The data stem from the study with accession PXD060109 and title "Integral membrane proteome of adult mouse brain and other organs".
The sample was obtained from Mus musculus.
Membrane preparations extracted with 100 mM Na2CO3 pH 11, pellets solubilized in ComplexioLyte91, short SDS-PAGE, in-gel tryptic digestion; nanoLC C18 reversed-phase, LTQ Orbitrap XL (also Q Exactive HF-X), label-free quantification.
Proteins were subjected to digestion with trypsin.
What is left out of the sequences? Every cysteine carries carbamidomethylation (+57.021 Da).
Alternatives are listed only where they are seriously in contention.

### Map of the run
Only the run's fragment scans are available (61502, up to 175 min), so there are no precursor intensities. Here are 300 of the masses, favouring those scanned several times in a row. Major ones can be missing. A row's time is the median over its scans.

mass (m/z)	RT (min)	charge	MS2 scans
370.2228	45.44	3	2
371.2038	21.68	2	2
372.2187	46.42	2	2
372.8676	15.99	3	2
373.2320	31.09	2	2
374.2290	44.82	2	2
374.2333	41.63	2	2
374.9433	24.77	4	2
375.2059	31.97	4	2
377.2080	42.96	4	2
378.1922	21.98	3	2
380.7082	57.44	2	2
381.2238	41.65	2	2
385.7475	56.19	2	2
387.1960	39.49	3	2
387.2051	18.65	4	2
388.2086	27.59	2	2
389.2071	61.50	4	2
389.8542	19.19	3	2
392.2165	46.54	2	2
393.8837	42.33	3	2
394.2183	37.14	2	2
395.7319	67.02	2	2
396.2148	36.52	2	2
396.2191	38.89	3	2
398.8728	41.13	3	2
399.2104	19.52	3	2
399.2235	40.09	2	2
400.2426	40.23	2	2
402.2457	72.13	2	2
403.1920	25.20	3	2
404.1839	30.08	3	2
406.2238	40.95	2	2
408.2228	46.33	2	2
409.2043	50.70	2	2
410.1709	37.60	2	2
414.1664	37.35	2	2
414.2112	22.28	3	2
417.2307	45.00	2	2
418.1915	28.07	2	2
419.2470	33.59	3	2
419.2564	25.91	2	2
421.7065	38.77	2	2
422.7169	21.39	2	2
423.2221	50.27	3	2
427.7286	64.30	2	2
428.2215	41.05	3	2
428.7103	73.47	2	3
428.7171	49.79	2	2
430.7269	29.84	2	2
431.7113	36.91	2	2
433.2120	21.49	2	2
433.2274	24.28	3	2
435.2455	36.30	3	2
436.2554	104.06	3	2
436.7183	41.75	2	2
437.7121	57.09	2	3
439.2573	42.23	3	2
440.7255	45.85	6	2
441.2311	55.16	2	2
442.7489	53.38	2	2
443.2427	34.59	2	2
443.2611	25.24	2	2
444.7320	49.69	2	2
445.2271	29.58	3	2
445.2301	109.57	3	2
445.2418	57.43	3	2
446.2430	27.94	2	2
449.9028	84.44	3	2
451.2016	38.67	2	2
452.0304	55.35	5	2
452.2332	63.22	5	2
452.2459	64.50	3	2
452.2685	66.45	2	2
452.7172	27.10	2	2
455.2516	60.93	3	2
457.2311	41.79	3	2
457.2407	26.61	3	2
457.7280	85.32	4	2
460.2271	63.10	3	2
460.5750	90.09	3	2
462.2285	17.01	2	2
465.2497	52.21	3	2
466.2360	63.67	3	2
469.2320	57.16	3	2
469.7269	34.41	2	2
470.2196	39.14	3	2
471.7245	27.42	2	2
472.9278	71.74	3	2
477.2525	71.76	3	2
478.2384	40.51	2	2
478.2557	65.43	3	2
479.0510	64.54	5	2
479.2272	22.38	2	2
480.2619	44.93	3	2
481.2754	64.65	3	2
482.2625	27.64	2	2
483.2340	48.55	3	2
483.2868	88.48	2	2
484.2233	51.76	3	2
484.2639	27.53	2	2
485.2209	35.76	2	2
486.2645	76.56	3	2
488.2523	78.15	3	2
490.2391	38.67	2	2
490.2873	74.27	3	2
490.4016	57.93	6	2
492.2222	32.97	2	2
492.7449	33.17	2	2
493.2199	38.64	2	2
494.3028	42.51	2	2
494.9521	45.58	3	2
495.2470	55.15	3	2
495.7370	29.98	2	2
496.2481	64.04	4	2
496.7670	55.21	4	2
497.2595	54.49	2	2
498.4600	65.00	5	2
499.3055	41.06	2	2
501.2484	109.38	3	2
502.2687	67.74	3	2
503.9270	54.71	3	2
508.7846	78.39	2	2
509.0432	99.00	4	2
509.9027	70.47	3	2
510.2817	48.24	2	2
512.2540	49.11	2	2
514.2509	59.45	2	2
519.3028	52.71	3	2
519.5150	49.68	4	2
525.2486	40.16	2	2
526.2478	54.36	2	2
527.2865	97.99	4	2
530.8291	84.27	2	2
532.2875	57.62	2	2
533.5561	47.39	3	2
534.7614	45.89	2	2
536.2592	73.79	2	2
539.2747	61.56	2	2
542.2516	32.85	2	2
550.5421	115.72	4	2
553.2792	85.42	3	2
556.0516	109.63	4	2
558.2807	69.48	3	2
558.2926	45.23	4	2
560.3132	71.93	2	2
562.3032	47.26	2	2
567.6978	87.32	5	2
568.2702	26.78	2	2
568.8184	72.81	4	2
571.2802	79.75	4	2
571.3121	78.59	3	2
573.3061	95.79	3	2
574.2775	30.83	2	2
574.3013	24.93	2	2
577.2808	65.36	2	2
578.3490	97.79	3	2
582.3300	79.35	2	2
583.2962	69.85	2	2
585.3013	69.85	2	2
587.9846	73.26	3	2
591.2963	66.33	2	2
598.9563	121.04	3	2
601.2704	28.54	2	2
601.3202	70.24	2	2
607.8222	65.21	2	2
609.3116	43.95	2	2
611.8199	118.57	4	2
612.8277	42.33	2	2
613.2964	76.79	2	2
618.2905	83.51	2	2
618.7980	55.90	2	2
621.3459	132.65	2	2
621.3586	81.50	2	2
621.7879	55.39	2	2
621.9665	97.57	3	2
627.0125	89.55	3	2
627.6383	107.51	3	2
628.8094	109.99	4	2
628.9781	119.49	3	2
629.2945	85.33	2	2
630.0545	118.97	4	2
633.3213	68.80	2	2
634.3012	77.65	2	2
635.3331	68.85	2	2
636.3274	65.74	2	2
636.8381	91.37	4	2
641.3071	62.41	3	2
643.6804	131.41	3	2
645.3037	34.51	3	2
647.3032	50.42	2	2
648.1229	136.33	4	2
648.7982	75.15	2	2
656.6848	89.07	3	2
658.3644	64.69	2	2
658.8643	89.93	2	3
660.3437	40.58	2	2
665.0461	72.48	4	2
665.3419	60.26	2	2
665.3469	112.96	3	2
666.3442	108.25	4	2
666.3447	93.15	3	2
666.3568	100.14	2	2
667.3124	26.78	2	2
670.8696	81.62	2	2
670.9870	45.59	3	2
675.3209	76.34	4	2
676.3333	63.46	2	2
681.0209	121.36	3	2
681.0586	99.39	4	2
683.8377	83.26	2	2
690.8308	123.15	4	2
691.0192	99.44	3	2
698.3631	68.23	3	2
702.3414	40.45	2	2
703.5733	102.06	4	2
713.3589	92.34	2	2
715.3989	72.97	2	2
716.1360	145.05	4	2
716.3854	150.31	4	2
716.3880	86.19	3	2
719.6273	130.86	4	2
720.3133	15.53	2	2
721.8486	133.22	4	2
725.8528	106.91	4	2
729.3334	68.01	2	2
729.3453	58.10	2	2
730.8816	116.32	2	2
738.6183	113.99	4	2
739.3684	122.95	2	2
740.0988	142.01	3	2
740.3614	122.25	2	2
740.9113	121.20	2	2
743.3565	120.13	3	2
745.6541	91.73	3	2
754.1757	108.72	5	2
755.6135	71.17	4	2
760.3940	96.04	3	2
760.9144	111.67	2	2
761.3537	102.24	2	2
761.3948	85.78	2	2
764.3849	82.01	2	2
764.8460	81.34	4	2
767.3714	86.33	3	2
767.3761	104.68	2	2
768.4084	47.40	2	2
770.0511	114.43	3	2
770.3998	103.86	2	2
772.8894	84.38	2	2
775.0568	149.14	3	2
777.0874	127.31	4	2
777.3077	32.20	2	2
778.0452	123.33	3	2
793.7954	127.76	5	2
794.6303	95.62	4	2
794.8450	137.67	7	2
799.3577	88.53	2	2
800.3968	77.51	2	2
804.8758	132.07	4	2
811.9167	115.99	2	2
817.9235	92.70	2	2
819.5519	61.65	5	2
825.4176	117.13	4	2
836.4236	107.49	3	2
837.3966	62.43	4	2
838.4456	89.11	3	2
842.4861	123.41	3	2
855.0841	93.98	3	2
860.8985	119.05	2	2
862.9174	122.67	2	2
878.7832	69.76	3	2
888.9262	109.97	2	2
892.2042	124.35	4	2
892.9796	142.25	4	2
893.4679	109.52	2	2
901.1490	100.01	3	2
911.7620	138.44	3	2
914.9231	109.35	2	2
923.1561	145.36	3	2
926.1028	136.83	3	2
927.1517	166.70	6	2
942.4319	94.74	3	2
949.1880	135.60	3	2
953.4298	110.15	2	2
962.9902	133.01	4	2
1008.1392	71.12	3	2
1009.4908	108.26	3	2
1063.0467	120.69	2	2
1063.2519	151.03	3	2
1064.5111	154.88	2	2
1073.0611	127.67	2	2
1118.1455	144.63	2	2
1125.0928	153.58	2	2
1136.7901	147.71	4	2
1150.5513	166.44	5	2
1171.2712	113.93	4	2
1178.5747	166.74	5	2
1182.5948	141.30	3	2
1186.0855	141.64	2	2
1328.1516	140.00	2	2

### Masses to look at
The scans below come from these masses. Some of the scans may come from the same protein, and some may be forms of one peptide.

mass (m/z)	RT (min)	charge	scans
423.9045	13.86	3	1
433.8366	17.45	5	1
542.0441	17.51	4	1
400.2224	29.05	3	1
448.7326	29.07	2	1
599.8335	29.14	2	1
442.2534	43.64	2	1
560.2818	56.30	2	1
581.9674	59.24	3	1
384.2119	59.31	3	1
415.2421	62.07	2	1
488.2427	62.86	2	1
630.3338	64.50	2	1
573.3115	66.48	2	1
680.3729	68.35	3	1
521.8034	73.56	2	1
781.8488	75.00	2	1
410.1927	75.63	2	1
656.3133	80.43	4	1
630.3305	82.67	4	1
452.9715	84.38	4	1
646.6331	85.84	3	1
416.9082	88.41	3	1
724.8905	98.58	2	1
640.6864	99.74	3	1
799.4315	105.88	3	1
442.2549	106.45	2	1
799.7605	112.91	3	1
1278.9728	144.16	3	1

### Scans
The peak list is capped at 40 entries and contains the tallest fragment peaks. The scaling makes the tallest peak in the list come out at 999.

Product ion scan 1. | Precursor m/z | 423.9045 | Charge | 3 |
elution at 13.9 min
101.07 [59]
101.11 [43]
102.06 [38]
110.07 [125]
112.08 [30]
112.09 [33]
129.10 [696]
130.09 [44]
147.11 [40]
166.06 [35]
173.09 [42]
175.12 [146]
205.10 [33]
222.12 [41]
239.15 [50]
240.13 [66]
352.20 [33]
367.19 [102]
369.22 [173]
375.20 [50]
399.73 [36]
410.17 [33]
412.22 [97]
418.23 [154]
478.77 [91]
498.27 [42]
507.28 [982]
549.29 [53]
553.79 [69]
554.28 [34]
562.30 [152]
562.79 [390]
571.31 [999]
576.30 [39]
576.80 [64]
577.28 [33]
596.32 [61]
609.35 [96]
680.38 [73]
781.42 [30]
Peptide call: KQGGTTATRPPR
Confidence in the match: firm
Peak annotations: Q immonium = 101.07 | a1+ = 101.11 | R-NH3 immonium = 112.09 | internal-TA = 173.09 | y1+ = 175.12 | b2-H2O+ = 239.15 | b2-NH3+ = 240.13 | y3-NH3+ = 352.20 | y3+ = 369.22 | y7++ = 399.73 | precursor-NH3+++ = 418.23 | y9++ = 478.77 | y10-H2O++ = 498.27 | y10++ = 507.28 | y11-H2O++ = 562.30 | y11-NH3++ = 562.79 | y11++ = 571.31 | y5-NH3+ = 609.35 | y6-NH3+ = 680.38 | y7-NH3+ = 781.42

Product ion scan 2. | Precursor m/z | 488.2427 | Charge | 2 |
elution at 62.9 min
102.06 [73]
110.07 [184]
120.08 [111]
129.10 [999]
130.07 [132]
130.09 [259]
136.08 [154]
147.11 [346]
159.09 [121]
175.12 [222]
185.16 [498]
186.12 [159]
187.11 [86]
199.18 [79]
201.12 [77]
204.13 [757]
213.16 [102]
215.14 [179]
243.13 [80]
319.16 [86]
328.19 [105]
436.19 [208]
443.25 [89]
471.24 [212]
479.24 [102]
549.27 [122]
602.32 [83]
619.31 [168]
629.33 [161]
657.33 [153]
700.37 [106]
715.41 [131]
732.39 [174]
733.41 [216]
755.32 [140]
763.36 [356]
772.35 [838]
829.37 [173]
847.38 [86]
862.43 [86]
Peptide call: RGWAWDGK
Confidence in the match: firm
Peak annotations: y1-H2O+ = 129.10 | y1-NH3+ = 130.09 | y1+ = 147.11 | W immonium = 159.09 | y2-H2O+ = 186.12 | y2-NH3+ = 187.11 | y2+ = 204.13 | y3+ = 319.16 | a4+ = 443.25 | b4+ = 471.24 | precursor-H2O++ = 479.24 | a5+ = 629.33 | b5+ = 657.33 | b6-NH3+ = 755.32 | b6+ = 772.35 | b7+ = 829.37
Probably mixed in: LVDVICEK, charge 2, m/z 488.26; its peaks: b2+ = 213.16 | b3+ = 328.19 | y3+ = 436.19 | y4+ = 549.27 | b6+ = 700.37 | y6+ = 763.36 | y7+ = 862.43

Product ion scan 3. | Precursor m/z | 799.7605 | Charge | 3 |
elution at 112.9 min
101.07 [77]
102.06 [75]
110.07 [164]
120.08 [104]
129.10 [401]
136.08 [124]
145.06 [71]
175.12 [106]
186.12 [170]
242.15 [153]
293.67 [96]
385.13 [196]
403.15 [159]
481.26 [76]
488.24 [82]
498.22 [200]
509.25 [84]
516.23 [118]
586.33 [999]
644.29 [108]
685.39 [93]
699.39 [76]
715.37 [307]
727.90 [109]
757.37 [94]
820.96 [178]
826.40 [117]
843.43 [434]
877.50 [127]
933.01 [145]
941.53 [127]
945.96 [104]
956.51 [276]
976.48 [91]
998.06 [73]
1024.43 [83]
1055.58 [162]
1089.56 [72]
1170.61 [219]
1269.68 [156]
Peptide call: N[+0.9840]GETLQISVGKVDVIQEPGLSGR
Confidence in the match: good
Peak annotations: Q immonium = 101.07 | E immonium = 102.06 | a2+ = 145.06 | y1+ = 175.12 | internal-GK = 186.12 | internal-LQ = 242.15 | y6++ = 293.67 | b4-H2O+ = 385.13 | b4+ = 403.15 | a5+ = 488.24 | b5-H2O+ = 498.22 | b5+ = 516.23 | y6+ = 586.33 | b6+ = 644.29 | y13++ = 699.39 | y7+ = 715.37 | y14++ = 727.90 | b7+ = 757.37 | y16++ = 820.96 | y8+ = 843.43 | y17++ = 877.50 | y18-NH3++ = 933.01 | y18++ = 941.53 | y9+ = 956.51 | y19++ = 998.06 | y10+ = 1055.58 | y11+ = 1170.61 | y12+ = 1269.68

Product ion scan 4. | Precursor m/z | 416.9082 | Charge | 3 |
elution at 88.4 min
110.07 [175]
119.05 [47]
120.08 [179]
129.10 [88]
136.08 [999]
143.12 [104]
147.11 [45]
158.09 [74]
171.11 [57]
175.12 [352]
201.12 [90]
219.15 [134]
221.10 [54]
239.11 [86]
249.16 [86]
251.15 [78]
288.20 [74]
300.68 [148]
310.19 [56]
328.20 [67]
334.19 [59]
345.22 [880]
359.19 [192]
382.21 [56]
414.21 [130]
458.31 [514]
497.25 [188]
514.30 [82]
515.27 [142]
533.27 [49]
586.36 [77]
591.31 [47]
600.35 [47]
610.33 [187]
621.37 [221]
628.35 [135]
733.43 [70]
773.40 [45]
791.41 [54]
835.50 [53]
Peptide call: YLHTIYLGIR
Confidence in the match: firm
Peak annotations: H immonium = 110.07 | Y immonium = 136.08 | internal-LG-CO = 143.12 | y1-NH3+ = 158.09 | internal-LG = 171.11 | y1+ = 175.12 | internal-HT-H2O = 221.10 | internal-HT = 239.11 | a2+ = 249.16 | internal-LH = 251.15 | y2+ = 288.20 | y3-NH3+ = 328.20 | y3+ = 345.22 | b3+ = 414.21 | y4+ = 458.31 | b4-H2O+ = 497.25 | b4+ = 515.27 | a5+ = 600.35 | b5-H2O+ = 610.33 | y5+ = 621.37 | b5+ = 628.35 | b6-H2O+ = 773.40 | b6+ = 791.41 | y7+ = 835.50

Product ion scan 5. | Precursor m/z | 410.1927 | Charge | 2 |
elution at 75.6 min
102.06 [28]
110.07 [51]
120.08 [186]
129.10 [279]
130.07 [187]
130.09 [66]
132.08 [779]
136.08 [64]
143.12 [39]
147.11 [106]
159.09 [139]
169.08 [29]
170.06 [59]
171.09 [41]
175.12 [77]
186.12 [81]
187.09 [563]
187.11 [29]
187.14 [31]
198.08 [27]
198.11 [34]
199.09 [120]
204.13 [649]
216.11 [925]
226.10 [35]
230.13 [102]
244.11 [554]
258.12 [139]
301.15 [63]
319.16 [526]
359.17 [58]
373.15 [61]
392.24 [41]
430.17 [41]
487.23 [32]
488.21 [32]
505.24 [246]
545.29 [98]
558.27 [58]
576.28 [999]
Compared with scan 2, this peptide measures about 156.10 Da lighter. Recurring here: that scan's y1+, y2+ and y3+.
Peptide call: GWAWDGK
Confidence in the match: firm
Peak annotations: y1-H2O+ = 129.10 | y1-NH3+ = 130.09 | y1+ = 147.11 | W immonium = 159.09 | y2-H2O+ = 186.12 | y2-NH3+ = 187.11 | y2+ = 204.13 | a2+ = 216.11 | b2-H2O+ = 226.10 | internal-WA-CO = 230.13 | b2+ = 244.11 | internal-WA = 258.12 | y3-H2O+ = 301.15 | y3+ = 319.16 | internal-AWD = 373.15 | internal-AWDG = 430.17 | y4-H2O+ = 487.23 | y4-NH3+ = 488.21 | y4+ = 505.24 | y5-H2O+ = 558.27 | y5+ = 576.28

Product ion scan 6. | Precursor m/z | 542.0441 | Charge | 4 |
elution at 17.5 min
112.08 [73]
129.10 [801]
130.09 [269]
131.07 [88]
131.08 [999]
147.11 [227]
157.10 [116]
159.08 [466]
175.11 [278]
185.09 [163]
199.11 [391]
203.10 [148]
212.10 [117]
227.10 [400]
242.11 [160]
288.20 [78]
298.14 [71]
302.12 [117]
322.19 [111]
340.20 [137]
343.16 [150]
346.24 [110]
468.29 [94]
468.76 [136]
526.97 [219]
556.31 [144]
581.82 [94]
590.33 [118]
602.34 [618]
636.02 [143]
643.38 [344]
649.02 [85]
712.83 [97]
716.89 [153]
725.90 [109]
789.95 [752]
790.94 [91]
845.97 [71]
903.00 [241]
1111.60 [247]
Peptide call: SATTPEPNKKPENKPAEAKK
Confidence in the match: good
Peak annotations: y1-H2O+ = 129.10 | y1-NH3+ = 130.09 | a2+ = 131.08 | y1+ = 147.11 | b2+ = 159.08 | internal-TT-CO = 175.11 | internal-TT-H2O = 185.09 | internal-TP = 199.11 | internal-TT = 203.10 | internal-PN = 212.10 | internal-PE = 227.10 | b3-H2O+ = 242.11 | internal-PAE = 298.14 | y6++ = 322.19 | internal-PNK = 340.20 | b4-H2O+ = 343.16 | y3+ = 346.24 | internal-PNKK = 468.29 | y14+++ = 526.97 | y10++ = 556.31 | y16+++ = 602.34 | y17+++ = 636.02 | y6+ = 643.38 | y14++ = 789.95 | y16++ = 903.00 | y10+ = 1111.60

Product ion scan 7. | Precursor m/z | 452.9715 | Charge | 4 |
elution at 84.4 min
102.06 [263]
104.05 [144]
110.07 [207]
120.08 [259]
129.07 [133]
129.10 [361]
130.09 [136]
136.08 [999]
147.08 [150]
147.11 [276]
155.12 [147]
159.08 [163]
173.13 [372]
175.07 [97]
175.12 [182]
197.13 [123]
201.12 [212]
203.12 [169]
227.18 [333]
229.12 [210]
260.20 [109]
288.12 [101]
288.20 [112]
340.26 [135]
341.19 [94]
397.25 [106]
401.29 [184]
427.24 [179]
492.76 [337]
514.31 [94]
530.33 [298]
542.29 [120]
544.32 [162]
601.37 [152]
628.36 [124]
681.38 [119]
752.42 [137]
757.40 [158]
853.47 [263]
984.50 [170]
Peptide call: SSTGEYTVMTAHFHLK
Confidence in the match: firm
Peak annotations: E immonium = 102.06 | M immonium = 104.05 | H immonium = 110.07 | F immonium = 120.08 | y1-H2O+ = 129.10 | y1-NH3+ = 130.09 | Y immonium = 136.08 | a2+ = 147.08 | y1+ = 147.11 | internal-TG = 159.08 | internal-TV-CO = 173.13 | b2+ = 175.07 | internal-TV = 201.12 | y2+ = 260.20 | internal-TGE = 288.12 | y5++ = 341.19 | y3+ = 397.25 | y7++ = 427.24 | y8++ = 492.76 | y9++ = 542.29 | y4+ = 544.32 | y5+ = 681.38 | y6+ = 752.42 | y7+ = 853.47 | y8+ = 984.50

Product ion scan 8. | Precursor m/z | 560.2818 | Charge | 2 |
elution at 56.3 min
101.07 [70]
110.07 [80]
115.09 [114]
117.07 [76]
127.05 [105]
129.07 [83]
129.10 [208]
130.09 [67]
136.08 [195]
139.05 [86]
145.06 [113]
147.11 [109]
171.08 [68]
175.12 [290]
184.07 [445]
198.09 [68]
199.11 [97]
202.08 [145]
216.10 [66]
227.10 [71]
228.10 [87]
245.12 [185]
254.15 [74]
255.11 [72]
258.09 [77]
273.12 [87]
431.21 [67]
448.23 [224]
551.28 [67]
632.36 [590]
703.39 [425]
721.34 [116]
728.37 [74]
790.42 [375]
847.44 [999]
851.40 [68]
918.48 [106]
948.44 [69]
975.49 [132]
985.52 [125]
Peptide call: GSGAGSAALCLR
Confidence in the match: firm
Peak annotations: internal-GA-CO = 101.07 | a2+ = 117.07 | b2-H2O+ = 127.05 | internal-GA = 129.07 | b2+ = 145.06 | y1+ = 175.12 | b3-H2O+ = 184.07 | internal-SGA-H2O = 198.09 | b3+ = 202.08 | internal-SGA = 216.10 | a4+ = 245.12 | b4-H2O+ = 255.11 | b4+ = 273.12 | y3-NH3+ = 431.21 | y3+ = 448.23 | precursor-H2O++ = 551.28 | y5+ = 632.36 | y6+ = 703.39 | y7+ = 790.42 | y8+ = 847.44 | y9+ = 918.48 | y10+ = 975.49

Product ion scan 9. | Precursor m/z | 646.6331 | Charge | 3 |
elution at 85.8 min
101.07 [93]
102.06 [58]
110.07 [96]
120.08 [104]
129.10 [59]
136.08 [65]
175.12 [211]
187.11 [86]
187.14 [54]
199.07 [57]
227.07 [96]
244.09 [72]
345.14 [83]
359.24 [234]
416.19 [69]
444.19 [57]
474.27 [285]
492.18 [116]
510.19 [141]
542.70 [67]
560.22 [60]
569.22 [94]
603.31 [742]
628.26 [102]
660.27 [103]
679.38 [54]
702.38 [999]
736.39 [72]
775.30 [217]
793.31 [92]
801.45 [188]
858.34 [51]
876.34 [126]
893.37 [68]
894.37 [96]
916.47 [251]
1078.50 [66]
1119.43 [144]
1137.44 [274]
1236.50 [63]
Peptide call: EDGAHPADTQDVVEDALR
Confidence in the match: firm
Peak annotations: Q immonium = 101.07 | a1+ = 102.06 | H immonium = 110.07 | y1+ = 175.12 | b2-H2O+ = 227.07 | internal-QD = 244.09 | internal-DTQ = 345.14 | y3+ = 359.24 | y4+ = 474.27 | b5-H2O+ = 492.18 | b5+ = 510.19 | b11-H2O++ = 560.22 | b11++ = 569.22 | y5+ = 603.31 | internal-PADTQD = 628.26 | b7-H2O+ = 660.27 | y6+ = 702.38 | b8-H2O+ = 775.30 | b8+ = 793.31 | y7+ = 801.45 | b9-H2O+ = 876.34 | y8+ = 916.47 | b11-H2O+ = 1119.43 | b11+ = 1137.44 | b12+ = 1236.50

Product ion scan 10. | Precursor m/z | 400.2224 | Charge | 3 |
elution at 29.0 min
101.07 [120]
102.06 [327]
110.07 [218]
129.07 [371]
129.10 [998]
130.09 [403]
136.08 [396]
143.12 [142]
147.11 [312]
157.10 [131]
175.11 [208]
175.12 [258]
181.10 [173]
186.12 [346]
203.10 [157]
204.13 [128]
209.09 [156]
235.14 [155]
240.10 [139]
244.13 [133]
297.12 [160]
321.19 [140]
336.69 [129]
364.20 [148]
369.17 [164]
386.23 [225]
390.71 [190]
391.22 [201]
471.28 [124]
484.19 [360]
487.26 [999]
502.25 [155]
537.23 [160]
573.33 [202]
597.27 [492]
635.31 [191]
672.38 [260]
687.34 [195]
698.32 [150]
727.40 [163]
Peptide call: EQGLVGKPSQR
Confidence in the match: firm
Peak annotations: Q immonium = 101.07 | a1+ = 102.06 | y1+ = 175.12 | b2-H2O+ = 240.10 | y4++ = 244.13 | b3-H2O+ = 297.12 | y6++ = 336.69 | y7++ = 386.23 | y9++ = 471.28 | y4+ = 487.26 | y6+ = 672.38

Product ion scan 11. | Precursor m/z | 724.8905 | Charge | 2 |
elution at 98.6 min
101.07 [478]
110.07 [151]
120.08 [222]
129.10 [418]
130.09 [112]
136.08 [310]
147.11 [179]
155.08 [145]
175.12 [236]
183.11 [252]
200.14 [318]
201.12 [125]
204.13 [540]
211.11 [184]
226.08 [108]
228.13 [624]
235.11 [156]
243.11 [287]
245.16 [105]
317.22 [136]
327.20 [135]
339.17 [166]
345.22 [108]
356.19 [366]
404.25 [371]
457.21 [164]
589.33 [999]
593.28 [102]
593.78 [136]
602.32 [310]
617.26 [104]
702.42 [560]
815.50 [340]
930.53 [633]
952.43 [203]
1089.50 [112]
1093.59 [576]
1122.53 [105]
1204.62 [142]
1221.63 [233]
Peptide call: LNQYDLLGQSIGK
Confidence in the match: firm
Peak annotations: Q immonium = 101.07 | y1-H2O+ = 129.10 | y1-NH3+ = 130.09 | Y immonium = 136.08 | y1+ = 147.11 | internal-SI-H2O = 183.11 | a2+ = 200.14 | internal-SI = 201.12 | y2+ = 204.13 | b2-NH3+ = 211.11 | b2+ = 228.13 | internal-NQ = 243.11 | y3+ = 317.22 | b3-NH3+ = 339.17 | b3+ = 356.19 | y4+ = 404.25 | y6+ = 589.33 | y11-H2O++ = 602.32 | b5-NH3+ = 617.26 | y7+ = 702.42 | y8+ = 815.50 | y9+ = 930.53 | y10+ = 1093.59 | y11-NH3+ = 1204.62
Probably mixed in: NIVAVGAGFCDGLR, charge 2, m/z 724.87; its peaks: y1+ = 175.12 | b3+ = 327.20 | y3+ = 345.22 | y9+ = 952.43 | y11+ = 1122.53

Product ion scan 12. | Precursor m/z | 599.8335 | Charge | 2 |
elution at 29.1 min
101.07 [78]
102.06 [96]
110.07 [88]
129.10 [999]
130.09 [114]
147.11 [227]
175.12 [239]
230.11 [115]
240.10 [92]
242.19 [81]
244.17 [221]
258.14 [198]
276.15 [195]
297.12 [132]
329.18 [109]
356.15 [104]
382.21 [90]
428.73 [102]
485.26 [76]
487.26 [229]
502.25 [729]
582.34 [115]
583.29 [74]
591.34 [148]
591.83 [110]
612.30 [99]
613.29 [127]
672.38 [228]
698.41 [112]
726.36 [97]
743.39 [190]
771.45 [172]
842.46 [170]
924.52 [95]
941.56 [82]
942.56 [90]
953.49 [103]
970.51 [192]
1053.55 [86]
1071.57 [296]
Same neutral mass as scan 10, in a different charge state and at about the same time. Shared peaks include scan 10's y1+, y4+ and y6+.
Peptide call: EQGLVGKPSQR
Confidence in the match: good
Peak annotations: Q immonium = 101.07 | a1+ = 102.06 | y1+ = 175.12 | a2+ = 230.11 | b2-H2O+ = 240.10 | b3-H2O+ = 297.12 | y4+ = 487.26 | y6+ = 672.38 | y7+ = 771.45 | y9-NH3+ = 924.52 | y9+ = 941.56 | y9+ isotope = 942.56

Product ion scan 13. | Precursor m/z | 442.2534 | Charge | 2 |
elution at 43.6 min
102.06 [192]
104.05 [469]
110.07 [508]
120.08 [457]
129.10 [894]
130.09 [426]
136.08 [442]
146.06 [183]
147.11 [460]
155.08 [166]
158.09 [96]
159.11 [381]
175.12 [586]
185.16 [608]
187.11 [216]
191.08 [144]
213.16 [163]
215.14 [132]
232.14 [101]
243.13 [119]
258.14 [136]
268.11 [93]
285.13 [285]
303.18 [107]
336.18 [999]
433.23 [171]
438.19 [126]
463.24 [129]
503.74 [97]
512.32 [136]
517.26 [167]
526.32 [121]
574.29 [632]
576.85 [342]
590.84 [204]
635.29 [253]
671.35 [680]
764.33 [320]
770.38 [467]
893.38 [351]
Peptide call: VIPGGVADR
Confidence in the match: tentative
Peak annotations: y1-NH3+ = 158.09 | y1+ = 175.12 | a2+ = 185.16 | b2+ = 213.16 | y7++ = 336.18 | y6+ = 574.29 | y7+ = 671.35
Probably mixed in: MSVIEEGDCKR, charge 3, m/z 441.87; its peaks: y3+ = 463.24 | y5+ = 635.29 | y6+ = 764.33 | y7+ = 893.38

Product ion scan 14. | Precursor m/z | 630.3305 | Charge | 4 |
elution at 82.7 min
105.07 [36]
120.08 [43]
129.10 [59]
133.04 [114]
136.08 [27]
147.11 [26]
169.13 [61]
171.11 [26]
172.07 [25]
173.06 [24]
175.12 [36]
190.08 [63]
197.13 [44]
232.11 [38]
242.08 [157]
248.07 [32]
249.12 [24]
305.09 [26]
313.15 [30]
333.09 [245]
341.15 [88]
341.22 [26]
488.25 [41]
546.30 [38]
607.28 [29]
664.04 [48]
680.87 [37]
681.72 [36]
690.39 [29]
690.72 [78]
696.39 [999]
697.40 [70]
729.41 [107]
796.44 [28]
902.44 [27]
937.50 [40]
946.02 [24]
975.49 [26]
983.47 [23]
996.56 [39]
Peptide call: DGCVPVFQVRPTAPPTPSSRPPR
Confidence in the match: good
Peak annotations: F immonium = 120.08 | C(cam) immonium = 133.04 | internal-VP-CO = 169.13 | b2+ = 173.06 | y1+ = 175.12 | internal-VP = 197.13 | a3+ = 305.09 | b3+ = 333.09 | y10++ = 546.30 | y18+++ = 664.04 | y13++ = 680.87 | y19+++ = 696.39 | y20+++ = 729.41 | y7+ = 796.44 | y17-NH3++ = 937.50 | y17++ = 946.02

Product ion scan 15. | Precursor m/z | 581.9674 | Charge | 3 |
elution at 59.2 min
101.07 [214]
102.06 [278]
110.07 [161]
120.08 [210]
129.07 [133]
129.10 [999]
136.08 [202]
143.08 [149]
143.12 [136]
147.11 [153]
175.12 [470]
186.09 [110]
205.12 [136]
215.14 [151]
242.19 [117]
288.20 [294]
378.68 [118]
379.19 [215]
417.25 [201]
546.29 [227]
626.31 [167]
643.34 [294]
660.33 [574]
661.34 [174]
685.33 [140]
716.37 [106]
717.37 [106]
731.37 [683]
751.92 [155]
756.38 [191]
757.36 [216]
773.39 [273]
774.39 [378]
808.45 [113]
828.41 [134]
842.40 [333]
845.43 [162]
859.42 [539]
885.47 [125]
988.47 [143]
Peptide call: IKTEGNLEQANEELR
Confidence in the match: firm
Peak annotations: Q immonium = 101.07 | E immonium = 102.06 | y1+ = 175.12 | internal-AN = 186.09 | b2+ = 242.19 | y2+ = 288.20 | y3+ = 417.25 | y4+ = 546.29 | b6-NH3+ = 626.31 | b6+ = 643.34 | y5+ = 660.33 | y6+ = 731.37 | y7-NH3+ = 842.40 | y7+ = 859.42 | b8+ = 885.47 | y8+ = 988.47

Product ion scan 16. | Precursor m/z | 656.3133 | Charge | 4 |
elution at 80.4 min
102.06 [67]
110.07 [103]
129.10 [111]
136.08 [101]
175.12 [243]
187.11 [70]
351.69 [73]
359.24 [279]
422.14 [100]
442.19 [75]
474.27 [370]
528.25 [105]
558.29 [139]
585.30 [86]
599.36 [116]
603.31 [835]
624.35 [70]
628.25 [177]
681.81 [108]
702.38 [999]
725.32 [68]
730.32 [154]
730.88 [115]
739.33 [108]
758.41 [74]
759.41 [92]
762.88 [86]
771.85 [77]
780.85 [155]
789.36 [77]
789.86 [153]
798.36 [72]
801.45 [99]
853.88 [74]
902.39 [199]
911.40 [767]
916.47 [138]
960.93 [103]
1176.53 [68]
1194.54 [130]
Relative to scan 9, this peptide measures about 684.35 Da heavier. The peaks in common include that scan's y1+, y3+, y4+, y5+, y6+, y7+ and y8+. Moved by the same mass, divided by the ion's charge: scan 9's b5+ to 1194.54 (b12+ here), b11++ to 911.40 (b18++ here).
Peptide call: EGSVSPKEDGAHPADTQDVVEDALR
Confidence in the match: good
Peak annotations: a1+ = 102.06 | H immonium = 110.07 | y1+ = 175.12 | internal-SV = 187.11 | y6++ = 351.69 | y3+ = 359.24 | b5-H2O+ = 442.19 | y4+ = 474.27 | y5-H2O+ = 585.30 | y5+ = 603.31 | y6+ = 702.38 | b15-H2O++ = 730.32 | b15++ = 739.33 | b16-H2O++ = 780.85 | b16++ = 789.86 | y7+ = 801.45 | b17++ = 853.88 | b18-H2O++ = 902.39 | b18++ = 911.40 | y8+ = 916.47 | b19++ = 960.93 | b12-H2O+ = 1176.53 | b12+ = 1194.54

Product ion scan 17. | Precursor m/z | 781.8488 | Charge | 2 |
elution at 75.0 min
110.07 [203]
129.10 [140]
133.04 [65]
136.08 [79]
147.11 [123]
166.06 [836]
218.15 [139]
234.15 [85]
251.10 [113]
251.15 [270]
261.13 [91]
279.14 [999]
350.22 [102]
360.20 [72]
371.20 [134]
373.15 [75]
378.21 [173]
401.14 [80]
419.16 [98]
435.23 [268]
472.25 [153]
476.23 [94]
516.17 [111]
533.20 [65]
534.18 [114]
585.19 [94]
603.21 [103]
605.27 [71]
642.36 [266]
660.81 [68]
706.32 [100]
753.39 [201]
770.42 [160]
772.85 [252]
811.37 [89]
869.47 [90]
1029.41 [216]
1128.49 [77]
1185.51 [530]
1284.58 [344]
Peptide call: unidentified

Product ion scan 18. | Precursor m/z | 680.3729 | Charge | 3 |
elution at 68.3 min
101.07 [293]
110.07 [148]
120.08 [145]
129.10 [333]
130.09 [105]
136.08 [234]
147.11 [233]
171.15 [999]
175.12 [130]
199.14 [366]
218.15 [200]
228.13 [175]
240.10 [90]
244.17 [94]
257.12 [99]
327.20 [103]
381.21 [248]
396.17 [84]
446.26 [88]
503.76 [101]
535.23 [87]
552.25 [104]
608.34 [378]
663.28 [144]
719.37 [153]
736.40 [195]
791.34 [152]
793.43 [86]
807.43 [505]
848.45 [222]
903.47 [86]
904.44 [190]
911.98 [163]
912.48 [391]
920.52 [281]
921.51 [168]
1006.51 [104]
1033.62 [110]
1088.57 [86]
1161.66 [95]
Peptide call: VVQQGTHQQLLAQGGLYAK
Confidence in the match: firm
Peak annotations: Q immonium = 101.07 | H immonium = 110.07 | y1-H2O+ = 129.10 | y1-NH3+ = 130.09 | Y immonium = 136.08 | y1+ = 147.11 | a2+ = 171.15 | b2+ = 199.14 | y2+ = 218.15 | internal-VQ = 228.13 | internal-QQ = 257.12 | b3+ = 327.20 | y3+ = 381.21 | b9++ = 503.76 | y6+ = 608.34 | y7-NH3+ = 719.37 | y7+ = 736.40 | y8+ = 807.43 | y16-NH3++ = 848.45 | y17-H2O++ = 911.98 | y17-NH3++ = 912.48 | y9+ = 920.52 | b9+ = 1006.51 | y11+ = 1161.66

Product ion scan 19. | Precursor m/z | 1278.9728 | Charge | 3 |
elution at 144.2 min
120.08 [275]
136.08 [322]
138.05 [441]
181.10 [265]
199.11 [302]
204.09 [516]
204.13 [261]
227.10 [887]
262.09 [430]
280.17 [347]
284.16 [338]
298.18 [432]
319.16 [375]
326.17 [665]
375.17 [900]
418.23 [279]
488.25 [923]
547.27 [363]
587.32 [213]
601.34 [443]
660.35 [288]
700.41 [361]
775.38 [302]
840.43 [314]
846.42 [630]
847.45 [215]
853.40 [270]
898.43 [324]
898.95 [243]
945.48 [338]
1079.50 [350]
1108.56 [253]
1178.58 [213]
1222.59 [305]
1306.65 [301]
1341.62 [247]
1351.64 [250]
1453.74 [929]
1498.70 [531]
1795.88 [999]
Peptide call: TCLLIVFSKDQFPEVYVPTVFENYVADIEVDGK
Confidence in the match: firm
Peak annotations: F immonium = 120.08 | Y immonium = 136.08 | internal-PT-H2O = 181.10 | internal-PT = 199.11 | y2+ = 204.13 | internal-PE = 227.10 | b2+ = 262.09 | internal-VPT-H2O = 280.17 | internal-VPT = 298.18 | y3+ = 319.16 | internal-PEV = 326.17 | b3+ = 375.17 | y4+ = 418.23 | b4+ = 488.25 | y5+ = 547.27 | b5+ = 601.34 | y6+ = 660.35 | b6+ = 700.41 | y7+ = 775.38 | y8+ = 846.42 | y16++ = 898.43 | y9+ = 945.48 | y10+ = 1108.56 | y11+ = 1222.59 | y12+ = 1351.64 | y13+ = 1498.70 | y16+ = 1795.88

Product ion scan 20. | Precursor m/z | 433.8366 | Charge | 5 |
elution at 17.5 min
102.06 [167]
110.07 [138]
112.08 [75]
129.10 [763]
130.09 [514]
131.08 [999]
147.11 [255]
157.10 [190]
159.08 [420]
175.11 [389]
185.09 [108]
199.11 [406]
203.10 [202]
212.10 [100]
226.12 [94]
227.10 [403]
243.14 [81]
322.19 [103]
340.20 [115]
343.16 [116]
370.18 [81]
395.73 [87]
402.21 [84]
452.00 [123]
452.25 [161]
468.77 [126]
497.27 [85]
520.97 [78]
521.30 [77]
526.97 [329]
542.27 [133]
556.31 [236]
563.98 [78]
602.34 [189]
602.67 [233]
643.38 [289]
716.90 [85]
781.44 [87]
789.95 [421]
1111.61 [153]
Same neutral mass as scan 6, at another charge and at about the same time. Shared peaks include scan 6's y1+, y6+, y6++, y10+, y10++, y14++, y14+++ and y16+++.
Peptide call: SATTPEPNKKPENKPAEAKK
Confidence in the match: good
Peak annotations: E immonium = 102.06 | y1-H2O+ = 129.10 | y1-NH3+ = 130.09 | a2+ = 131.08 | y1+ = 147.11 | b2+ = 159.08 | internal-TT-CO = 175.11 | internal-TT-H2O = 185.09 | internal-TP = 199.11 | internal-TT = 203.10 | internal-PN = 212.10 | internal-PE = 227.10 | internal-NK = 243.14 | y6++ = 322.19 | internal-PNK = 340.20 | b4-H2O+ = 343.16 | internal-PAEAK = 497.27 | y14+++ = 526.97 | y10++ = 556.31 | y16+++ = 602.34 | y16+++ isotope = 602.67 | y6+ = 643.38 | y14-NH3++ = 781.44 | y14++ = 789.95 | y10+ = 1111.61

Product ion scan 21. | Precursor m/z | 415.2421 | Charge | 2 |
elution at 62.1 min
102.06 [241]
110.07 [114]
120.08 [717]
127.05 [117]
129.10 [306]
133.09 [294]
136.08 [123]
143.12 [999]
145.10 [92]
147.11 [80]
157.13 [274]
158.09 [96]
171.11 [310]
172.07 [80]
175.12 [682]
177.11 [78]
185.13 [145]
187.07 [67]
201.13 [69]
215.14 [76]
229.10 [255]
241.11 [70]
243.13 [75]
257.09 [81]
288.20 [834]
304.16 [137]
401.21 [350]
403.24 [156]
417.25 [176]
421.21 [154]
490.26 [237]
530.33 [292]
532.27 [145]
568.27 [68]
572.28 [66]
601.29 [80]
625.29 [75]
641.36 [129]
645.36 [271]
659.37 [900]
Peptide call: AVELLER
Confidence in the match: fair
Other possibilities: LADLIER - speculative; GLELELR - speculative
The fragments do not clearly separate these candidates.
Peak annotations under the best match: E immonium = 102.06 | a2+ = 143.12 | y1-NH3+ = 158.09 | b2+ = 171.11 | y1+ = 175.12 | y2+ = 304.16 | y3+ = 417.25 | y4+ = 530.33 | y5-H2O+ = 641.36 | y5+ = 659.37
Probably mixed in: KYEFGESDLR, charge 3, m/z 415.20; its peaks: y2+ = 288.20 | b3+ = 421.21 | y4+ = 490.26 | b4+ = 568.27 | b5+ = 625.29

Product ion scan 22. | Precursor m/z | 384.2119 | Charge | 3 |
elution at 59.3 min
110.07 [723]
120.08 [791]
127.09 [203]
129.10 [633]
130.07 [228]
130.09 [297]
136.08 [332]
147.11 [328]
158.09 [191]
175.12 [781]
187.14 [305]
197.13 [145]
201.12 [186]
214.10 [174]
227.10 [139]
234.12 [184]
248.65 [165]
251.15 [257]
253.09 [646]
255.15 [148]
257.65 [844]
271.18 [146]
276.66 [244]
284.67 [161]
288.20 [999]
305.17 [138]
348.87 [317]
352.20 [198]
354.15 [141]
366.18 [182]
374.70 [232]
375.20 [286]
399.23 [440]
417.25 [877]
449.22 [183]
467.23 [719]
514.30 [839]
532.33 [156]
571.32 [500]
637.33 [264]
Peptide call: TLHDIGPEIR
Confidence in the match: firm
Peak annotations: H immonium = 110.07 | y1-NH3+ = 158.09 | y1+ = 175.12 | a2+ = 187.14 | b2-H2O+ = 197.13 | internal-PE = 227.10 | b4++ = 234.12 | y4-H2O++ = 248.65 | internal-LH = 251.15 | internal-HD = 253.09 | y4++ = 257.65 | y2-NH3+ = 271.18 | y2+ = 288.20 | b3+ = 352.20 | internal-LHD = 366.18 | y3-H2O+ = 399.23 | y3+ = 417.25 | b4-H2O+ = 449.22 | b4+ = 467.23 | y4+ = 514.30 | y5+ = 571.32 | b6+ = 637.33

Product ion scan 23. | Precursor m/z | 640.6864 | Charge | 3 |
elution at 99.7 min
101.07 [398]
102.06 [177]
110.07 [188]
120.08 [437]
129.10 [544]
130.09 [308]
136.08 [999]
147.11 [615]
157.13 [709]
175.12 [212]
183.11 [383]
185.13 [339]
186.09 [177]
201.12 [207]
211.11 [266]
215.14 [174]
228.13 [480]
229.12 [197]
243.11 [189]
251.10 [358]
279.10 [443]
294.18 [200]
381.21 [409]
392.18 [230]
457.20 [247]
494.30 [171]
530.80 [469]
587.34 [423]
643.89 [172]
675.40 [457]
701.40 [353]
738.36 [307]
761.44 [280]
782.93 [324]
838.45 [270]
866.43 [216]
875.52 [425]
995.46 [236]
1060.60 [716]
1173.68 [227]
Relative to scan 11, this peptide measures about 471.27 Da heavier. Recurring here: that scan's b2+ and y1+. Moved by the same mass: that scan's y2+ to 675.40 (y6+ here), y4+ to 875.52 (y8+ here), y6+ to 1060.60 (y10+ here), y7+ to 1173.68 (y11+ here).
Peptide call: LNQYDLLGQSIGKETIK
Confidence in the match: firm
Peak annotations: Q immonium = 101.07 | E immonium = 102.06 | y1-H2O+ = 129.10 | y1-NH3+ = 130.09 | Y immonium = 136.08 | y1+ = 147.11 | internal-SI-H2O = 183.11 | internal-GQ = 186.09 | internal-SI = 201.12 | b2-NH3+ = 211.11 | internal-TI = 215.14 | b2+ = 228.13 | internal-DL = 229.12 | internal-NQ = 243.11 | internal-YD-CO = 251.10 | internal-YD = 279.10 | internal-YDL = 392.18 | y10++ = 530.80 | y11++ = 587.34 | y12++ = 643.89 | y6+ = 675.40 | y13++ = 701.40 | y14++ = 782.93 | y15-NH3++ = 838.45 | y8+ = 875.52 | y10+ = 1060.60 | y11+ = 1173.68
Probably mixed in: ALYDYDGQEQDELSFK, charge 3, m/z 640.96; its peaks: b2+ = 185.13 | y2+ = 294.18 | y3+ = 381.21 | y4+ = 494.30 | y6+ = 738.36 | y7+ = 866.43 | y8+ = 995.46

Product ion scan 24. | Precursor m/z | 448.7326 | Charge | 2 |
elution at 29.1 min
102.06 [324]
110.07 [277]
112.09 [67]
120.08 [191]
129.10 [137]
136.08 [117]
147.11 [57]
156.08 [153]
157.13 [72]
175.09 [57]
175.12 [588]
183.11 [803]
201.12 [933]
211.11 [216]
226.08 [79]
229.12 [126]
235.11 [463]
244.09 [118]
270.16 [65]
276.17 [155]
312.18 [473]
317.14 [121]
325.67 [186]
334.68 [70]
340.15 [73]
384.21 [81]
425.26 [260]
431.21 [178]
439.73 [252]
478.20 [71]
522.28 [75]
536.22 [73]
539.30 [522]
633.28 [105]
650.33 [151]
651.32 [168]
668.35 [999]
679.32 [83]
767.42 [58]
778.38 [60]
Peptide call: EVENIHR
Confidence in the match: fair
Peak annotations: a1+ = 102.06 | H immonium = 110.07 | R-NH3 immonium = 112.09 | y1+ = 175.12 | a2+ = 201.12 | b2-H2O+ = 211.11 | internal-EN-H2O = 226.08 | b2+ = 229.12 | internal-EN = 244.09 | y4++ = 270.16 | y2+ = 312.18 | y5-H2O++ = 325.67 | y5++ = 334.68 | b3-H2O+ = 340.15 | y6++ = 384.21 | y3+ = 425.26 | precursor-H2O++ = 439.73 | y4-NH3+ = 522.28 | y4+ = 539.30 | y5-H2O+ = 650.33 | y5-NH3+ = 651.32 | y5+ = 668.35 | y6+ = 767.42

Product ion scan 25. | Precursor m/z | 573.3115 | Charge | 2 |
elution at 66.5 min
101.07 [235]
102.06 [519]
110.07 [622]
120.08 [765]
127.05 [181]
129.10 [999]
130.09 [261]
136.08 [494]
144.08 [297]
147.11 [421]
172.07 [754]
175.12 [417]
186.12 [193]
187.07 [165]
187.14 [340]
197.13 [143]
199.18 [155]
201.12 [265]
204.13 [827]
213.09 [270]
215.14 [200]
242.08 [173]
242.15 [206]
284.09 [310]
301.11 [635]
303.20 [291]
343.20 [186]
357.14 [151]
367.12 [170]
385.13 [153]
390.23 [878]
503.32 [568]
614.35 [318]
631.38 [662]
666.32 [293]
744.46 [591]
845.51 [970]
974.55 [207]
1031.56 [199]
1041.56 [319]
Peptide call: NGETLQISVGK
Confidence in the match: firm
Peak annotations: Q immonium = 101.07 | E immonium = 102.06 | y1-H2O+ = 129.10 | y1-NH3+ = 130.09 | a2+ = 144.08 | y1+ = 147.11 | b2+ = 172.07 | y2-H2O+ = 186.12 | internal-GE = 187.07 | internal-TL-CO = 187.14 | internal-TL-H2O = 197.13 | internal-IS = 201.12 | y2+ = 204.13 | internal-TL = 215.14 | internal-LQ = 242.15 | b3-NH3+ = 284.09 | b3+ = 301.11 | y3+ = 303.20 | internal-TLQ = 343.20 | b4-NH3+ = 385.13 | y4+ = 390.23 | y5+ = 503.32 | y6-NH3+ = 614.35 | y6+ = 631.38 | y7+ = 744.46 | y8+ = 845.51 | y9+ = 974.55 | y10+ = 1031.56

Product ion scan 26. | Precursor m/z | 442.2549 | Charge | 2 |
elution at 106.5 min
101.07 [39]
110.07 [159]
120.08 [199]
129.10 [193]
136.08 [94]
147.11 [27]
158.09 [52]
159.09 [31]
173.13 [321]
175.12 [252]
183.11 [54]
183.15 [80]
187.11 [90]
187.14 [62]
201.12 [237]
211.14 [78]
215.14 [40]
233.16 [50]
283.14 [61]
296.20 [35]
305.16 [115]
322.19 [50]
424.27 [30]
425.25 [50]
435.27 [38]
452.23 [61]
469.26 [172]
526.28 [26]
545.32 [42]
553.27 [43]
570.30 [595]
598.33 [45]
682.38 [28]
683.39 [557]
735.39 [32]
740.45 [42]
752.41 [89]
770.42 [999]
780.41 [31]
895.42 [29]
Peptide call: ISITFFR
Confidence in the match: firm
Peak annotations: F immonium = 120.08 | y1-NH3+ = 158.09 | a2+ = 173.13 | y1+ = 175.12 | b2-H2O+ = 183.11 | internal-IT-CO = 187.14 | b2+ = 201.12 | internal-IT = 215.14 | b3-H2O+ = 296.20 | y2-NH3+ = 305.16 | y2+ = 322.19 | y3-NH3+ = 452.23 | y3+ = 469.26 | y4-NH3+ = 553.27 | y4+ = 570.30 | y5+ = 683.39 | y6-H2O+ = 752.41 | y6+ = 770.42

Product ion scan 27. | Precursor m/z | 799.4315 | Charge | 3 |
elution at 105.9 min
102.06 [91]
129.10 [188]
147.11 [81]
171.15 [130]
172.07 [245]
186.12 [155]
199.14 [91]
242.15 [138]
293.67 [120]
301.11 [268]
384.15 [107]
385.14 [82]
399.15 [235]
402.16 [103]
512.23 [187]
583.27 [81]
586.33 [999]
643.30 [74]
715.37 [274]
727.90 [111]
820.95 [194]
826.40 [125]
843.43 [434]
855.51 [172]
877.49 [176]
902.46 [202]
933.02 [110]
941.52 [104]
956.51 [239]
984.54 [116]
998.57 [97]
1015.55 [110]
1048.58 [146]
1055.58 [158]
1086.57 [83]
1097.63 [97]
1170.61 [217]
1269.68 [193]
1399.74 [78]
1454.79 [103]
Relative to scan 3, this peptide measures about 0.99 Da lighter. The peaks in common include that scan's y9+, y10+, y11+, y12+, y14++, y16++, y17++ and y18++. Shifted by that mass: scan 3's b4+ to 402.16, b6+ to 643.30.
Peptide call: NGETLQISVGKVDVIQEPGLSGR
Confidence in the match: firm
Peak annotations: E immonium = 102.06 | b2+ = 172.07 | internal-GK = 186.12 | internal-LQ = 242.15 | y6++ = 293.67 | b3+ = 301.11 | b4-H2O+ = 384.15 | b4-NH3+ = 385.14 | b4+ = 402.16 | y6+ = 586.33 | b6+ = 643.30 | y7+ = 715.37 | y14++ = 727.90 | y16++ = 820.95 | b8-NH3+ = 826.40 | y17++ = 877.49 | y18-NH3++ = 933.02 | y18++ = 941.52 | y9+ = 956.51 | y20++ = 1048.58 | y10+ = 1055.58 | y11+ = 1170.61 | y12+ = 1269.68 | y14+ = 1454.79

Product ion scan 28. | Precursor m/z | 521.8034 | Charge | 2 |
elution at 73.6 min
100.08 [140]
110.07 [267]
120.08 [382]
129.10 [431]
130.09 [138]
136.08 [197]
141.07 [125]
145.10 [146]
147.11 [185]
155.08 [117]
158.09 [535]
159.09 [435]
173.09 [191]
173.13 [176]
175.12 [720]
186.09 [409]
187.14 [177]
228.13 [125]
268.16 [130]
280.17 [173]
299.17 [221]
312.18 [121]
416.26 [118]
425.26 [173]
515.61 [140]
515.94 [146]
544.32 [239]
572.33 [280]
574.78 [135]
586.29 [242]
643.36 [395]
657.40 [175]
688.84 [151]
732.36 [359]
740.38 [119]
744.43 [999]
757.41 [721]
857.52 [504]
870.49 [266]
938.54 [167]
Peptide call: NALSLQAGLR
Confidence in the match: firm
Peak annotations: a2+ = 158.09 | y1+ = 175.12 | b2+ = 186.09 | b3+ = 299.17 | y4+ = 416.26 | y5+ = 544.32 | y6+ = 657.40 | y7+ = 744.43 | y8+ = 857.52
Probably mixed in: ATLNAFLHR, charge 2, m/z 521.79; its peaks: b2+ = 173.09 | y2+ = 312.18 | y3+ = 425.26 | y4+ = 572.33 | y5+ = 643.36 | y6+ = 757.41 | y7+ = 870.49

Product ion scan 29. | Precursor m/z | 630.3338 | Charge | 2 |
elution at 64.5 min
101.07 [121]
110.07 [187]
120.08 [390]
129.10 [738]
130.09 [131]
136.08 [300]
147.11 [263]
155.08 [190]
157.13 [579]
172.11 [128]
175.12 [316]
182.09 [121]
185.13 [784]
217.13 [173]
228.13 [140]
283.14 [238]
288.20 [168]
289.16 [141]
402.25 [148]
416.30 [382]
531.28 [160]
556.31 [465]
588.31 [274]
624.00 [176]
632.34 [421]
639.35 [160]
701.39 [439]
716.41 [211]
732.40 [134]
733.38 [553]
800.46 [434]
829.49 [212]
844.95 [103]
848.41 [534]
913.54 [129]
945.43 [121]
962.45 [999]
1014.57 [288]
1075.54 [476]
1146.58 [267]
Peptide call: IALNDTTEINR
Confidence in the match: firm
Peak annotations: a2+ = 157.13 | y1+ = 175.12 | b2+ = 185.13 | internal-LN = 228.13 | y2+ = 289.16 | y3+ = 402.25 | y5+ = 632.34 | y6+ = 733.38 | y7+ = 848.41 | y8-NH3+ = 945.43 | y8+ = 962.45 | y9+ = 1075.54 | y10+ = 1146.58
Probably mixed in: FPGQLNADLRK, charge 2, m/z 629.85; its peaks: y1+ = 147.11 | y3+ = 416.30 | y6+ = 716.41 | y7+ = 829.49 | y9+ = 1014.57

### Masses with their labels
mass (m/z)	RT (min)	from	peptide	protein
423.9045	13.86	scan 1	KQGGTTATRPPR	Cacna1c
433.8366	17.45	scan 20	SATTPEPNKKPENKPAEAKK	Gabra2
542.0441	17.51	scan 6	SATTPEPNKKPENKPAEAKK	Gabra2
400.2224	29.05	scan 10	EQGLVGKPSQR	Cacna1c
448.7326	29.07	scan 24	EVENIHR (uncertain)	-
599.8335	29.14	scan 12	EQGLVGKPSQR	Cacna1c
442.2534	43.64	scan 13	VIPGGVADR (uncertain)	Lin7b, if the peptide is right
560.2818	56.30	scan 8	GSGAGSAALCLR	Xkr4
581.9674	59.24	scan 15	IKTEGNLEQANEELR	Cacna1c (or a close relative)
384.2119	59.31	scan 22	TLHDIGPEIR	Cacna1c (or a close relative)
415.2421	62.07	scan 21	AVELLER (uncertain)	Lin7b (or a close relative), if the peptide is right
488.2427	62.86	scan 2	RGWAWDGK	Gabra2 (or a close relative)
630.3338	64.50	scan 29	IALNDTTEINR	Cacna1c
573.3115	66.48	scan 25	NGETLQISVGK	Tmx4
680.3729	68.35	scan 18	VVQQGTHQQLLAQGGLYAK	Abcb9
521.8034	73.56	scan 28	NALSLQAGLR	Cacna1c
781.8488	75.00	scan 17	unknown	-
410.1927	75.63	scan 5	GWAWDGK	Gabra2 (or a close relative)
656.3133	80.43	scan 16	EGSVSPKEDGAHPADTQDVVEDALR	Tmx4
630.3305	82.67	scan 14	DGCVPVFQVRPTAPPTPSSRPPR	Xkr4
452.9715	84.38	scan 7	SSTGEYTVMTAHFHLK	Gabra2
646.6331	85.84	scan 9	EDGAHPADTQDVVEDALR	Tmx4
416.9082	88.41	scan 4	YLHTIYLGIR	Xkr4
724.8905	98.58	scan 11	LNQYDLLGQSIGK	Gabra2
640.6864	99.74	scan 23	LNQYDLLGQSIGKETIK	Gabra2
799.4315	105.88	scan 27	NGETLQISVGKVDVIQEPGLSGR	Tmx4
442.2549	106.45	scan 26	ISITFFR	Cacna1c (or a close relative)
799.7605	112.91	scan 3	N[+0.9840]GETLQISVGKVDVIQEPGLSGR	Tmx4
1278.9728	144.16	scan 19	TCLLIVFSKDQFPEVYVPTVFENYVADIEVDGK	Rhoa

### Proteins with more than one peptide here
- Scans 1, 10, 12, 15, 22, 26, 28 and 29: 7 peptides of Voltage-dependent L-type calcium channel subunit alpha-1C (Cacna1c, Q01815). These scans cover residues 91-102, 1323-1329, 1385-1395, 1572-1586 and 1636-1666 of its 2139 residues. 3 of the peptides could also come from a close relative.
- Scans 2, 5, 6, 7, 11, 20 and 23: 6 peptides of Gamma-aminobutyric acid receptor subunit alpha-2 (Gabra2, P26048). These scans cover residues 215-247, 340-347 and 390-409 of its 451 residues. 2 of the peptides could also come from a close relative.
- Scans 3, 9, 16, 25 and 27: 4 peptides of Thioredoxin-related transmembrane protein 4 (Tmx4, Q8C0L0). These scans cover residues 76-98 and 300-324 of its 335 residues.
- Scans 4, 8 and 14: 3 peptides of XK-related protein 4 (Xkr4, Q5GH67). These scans cover residues 86-97, 267-276 and 564-586 of its 647 residues.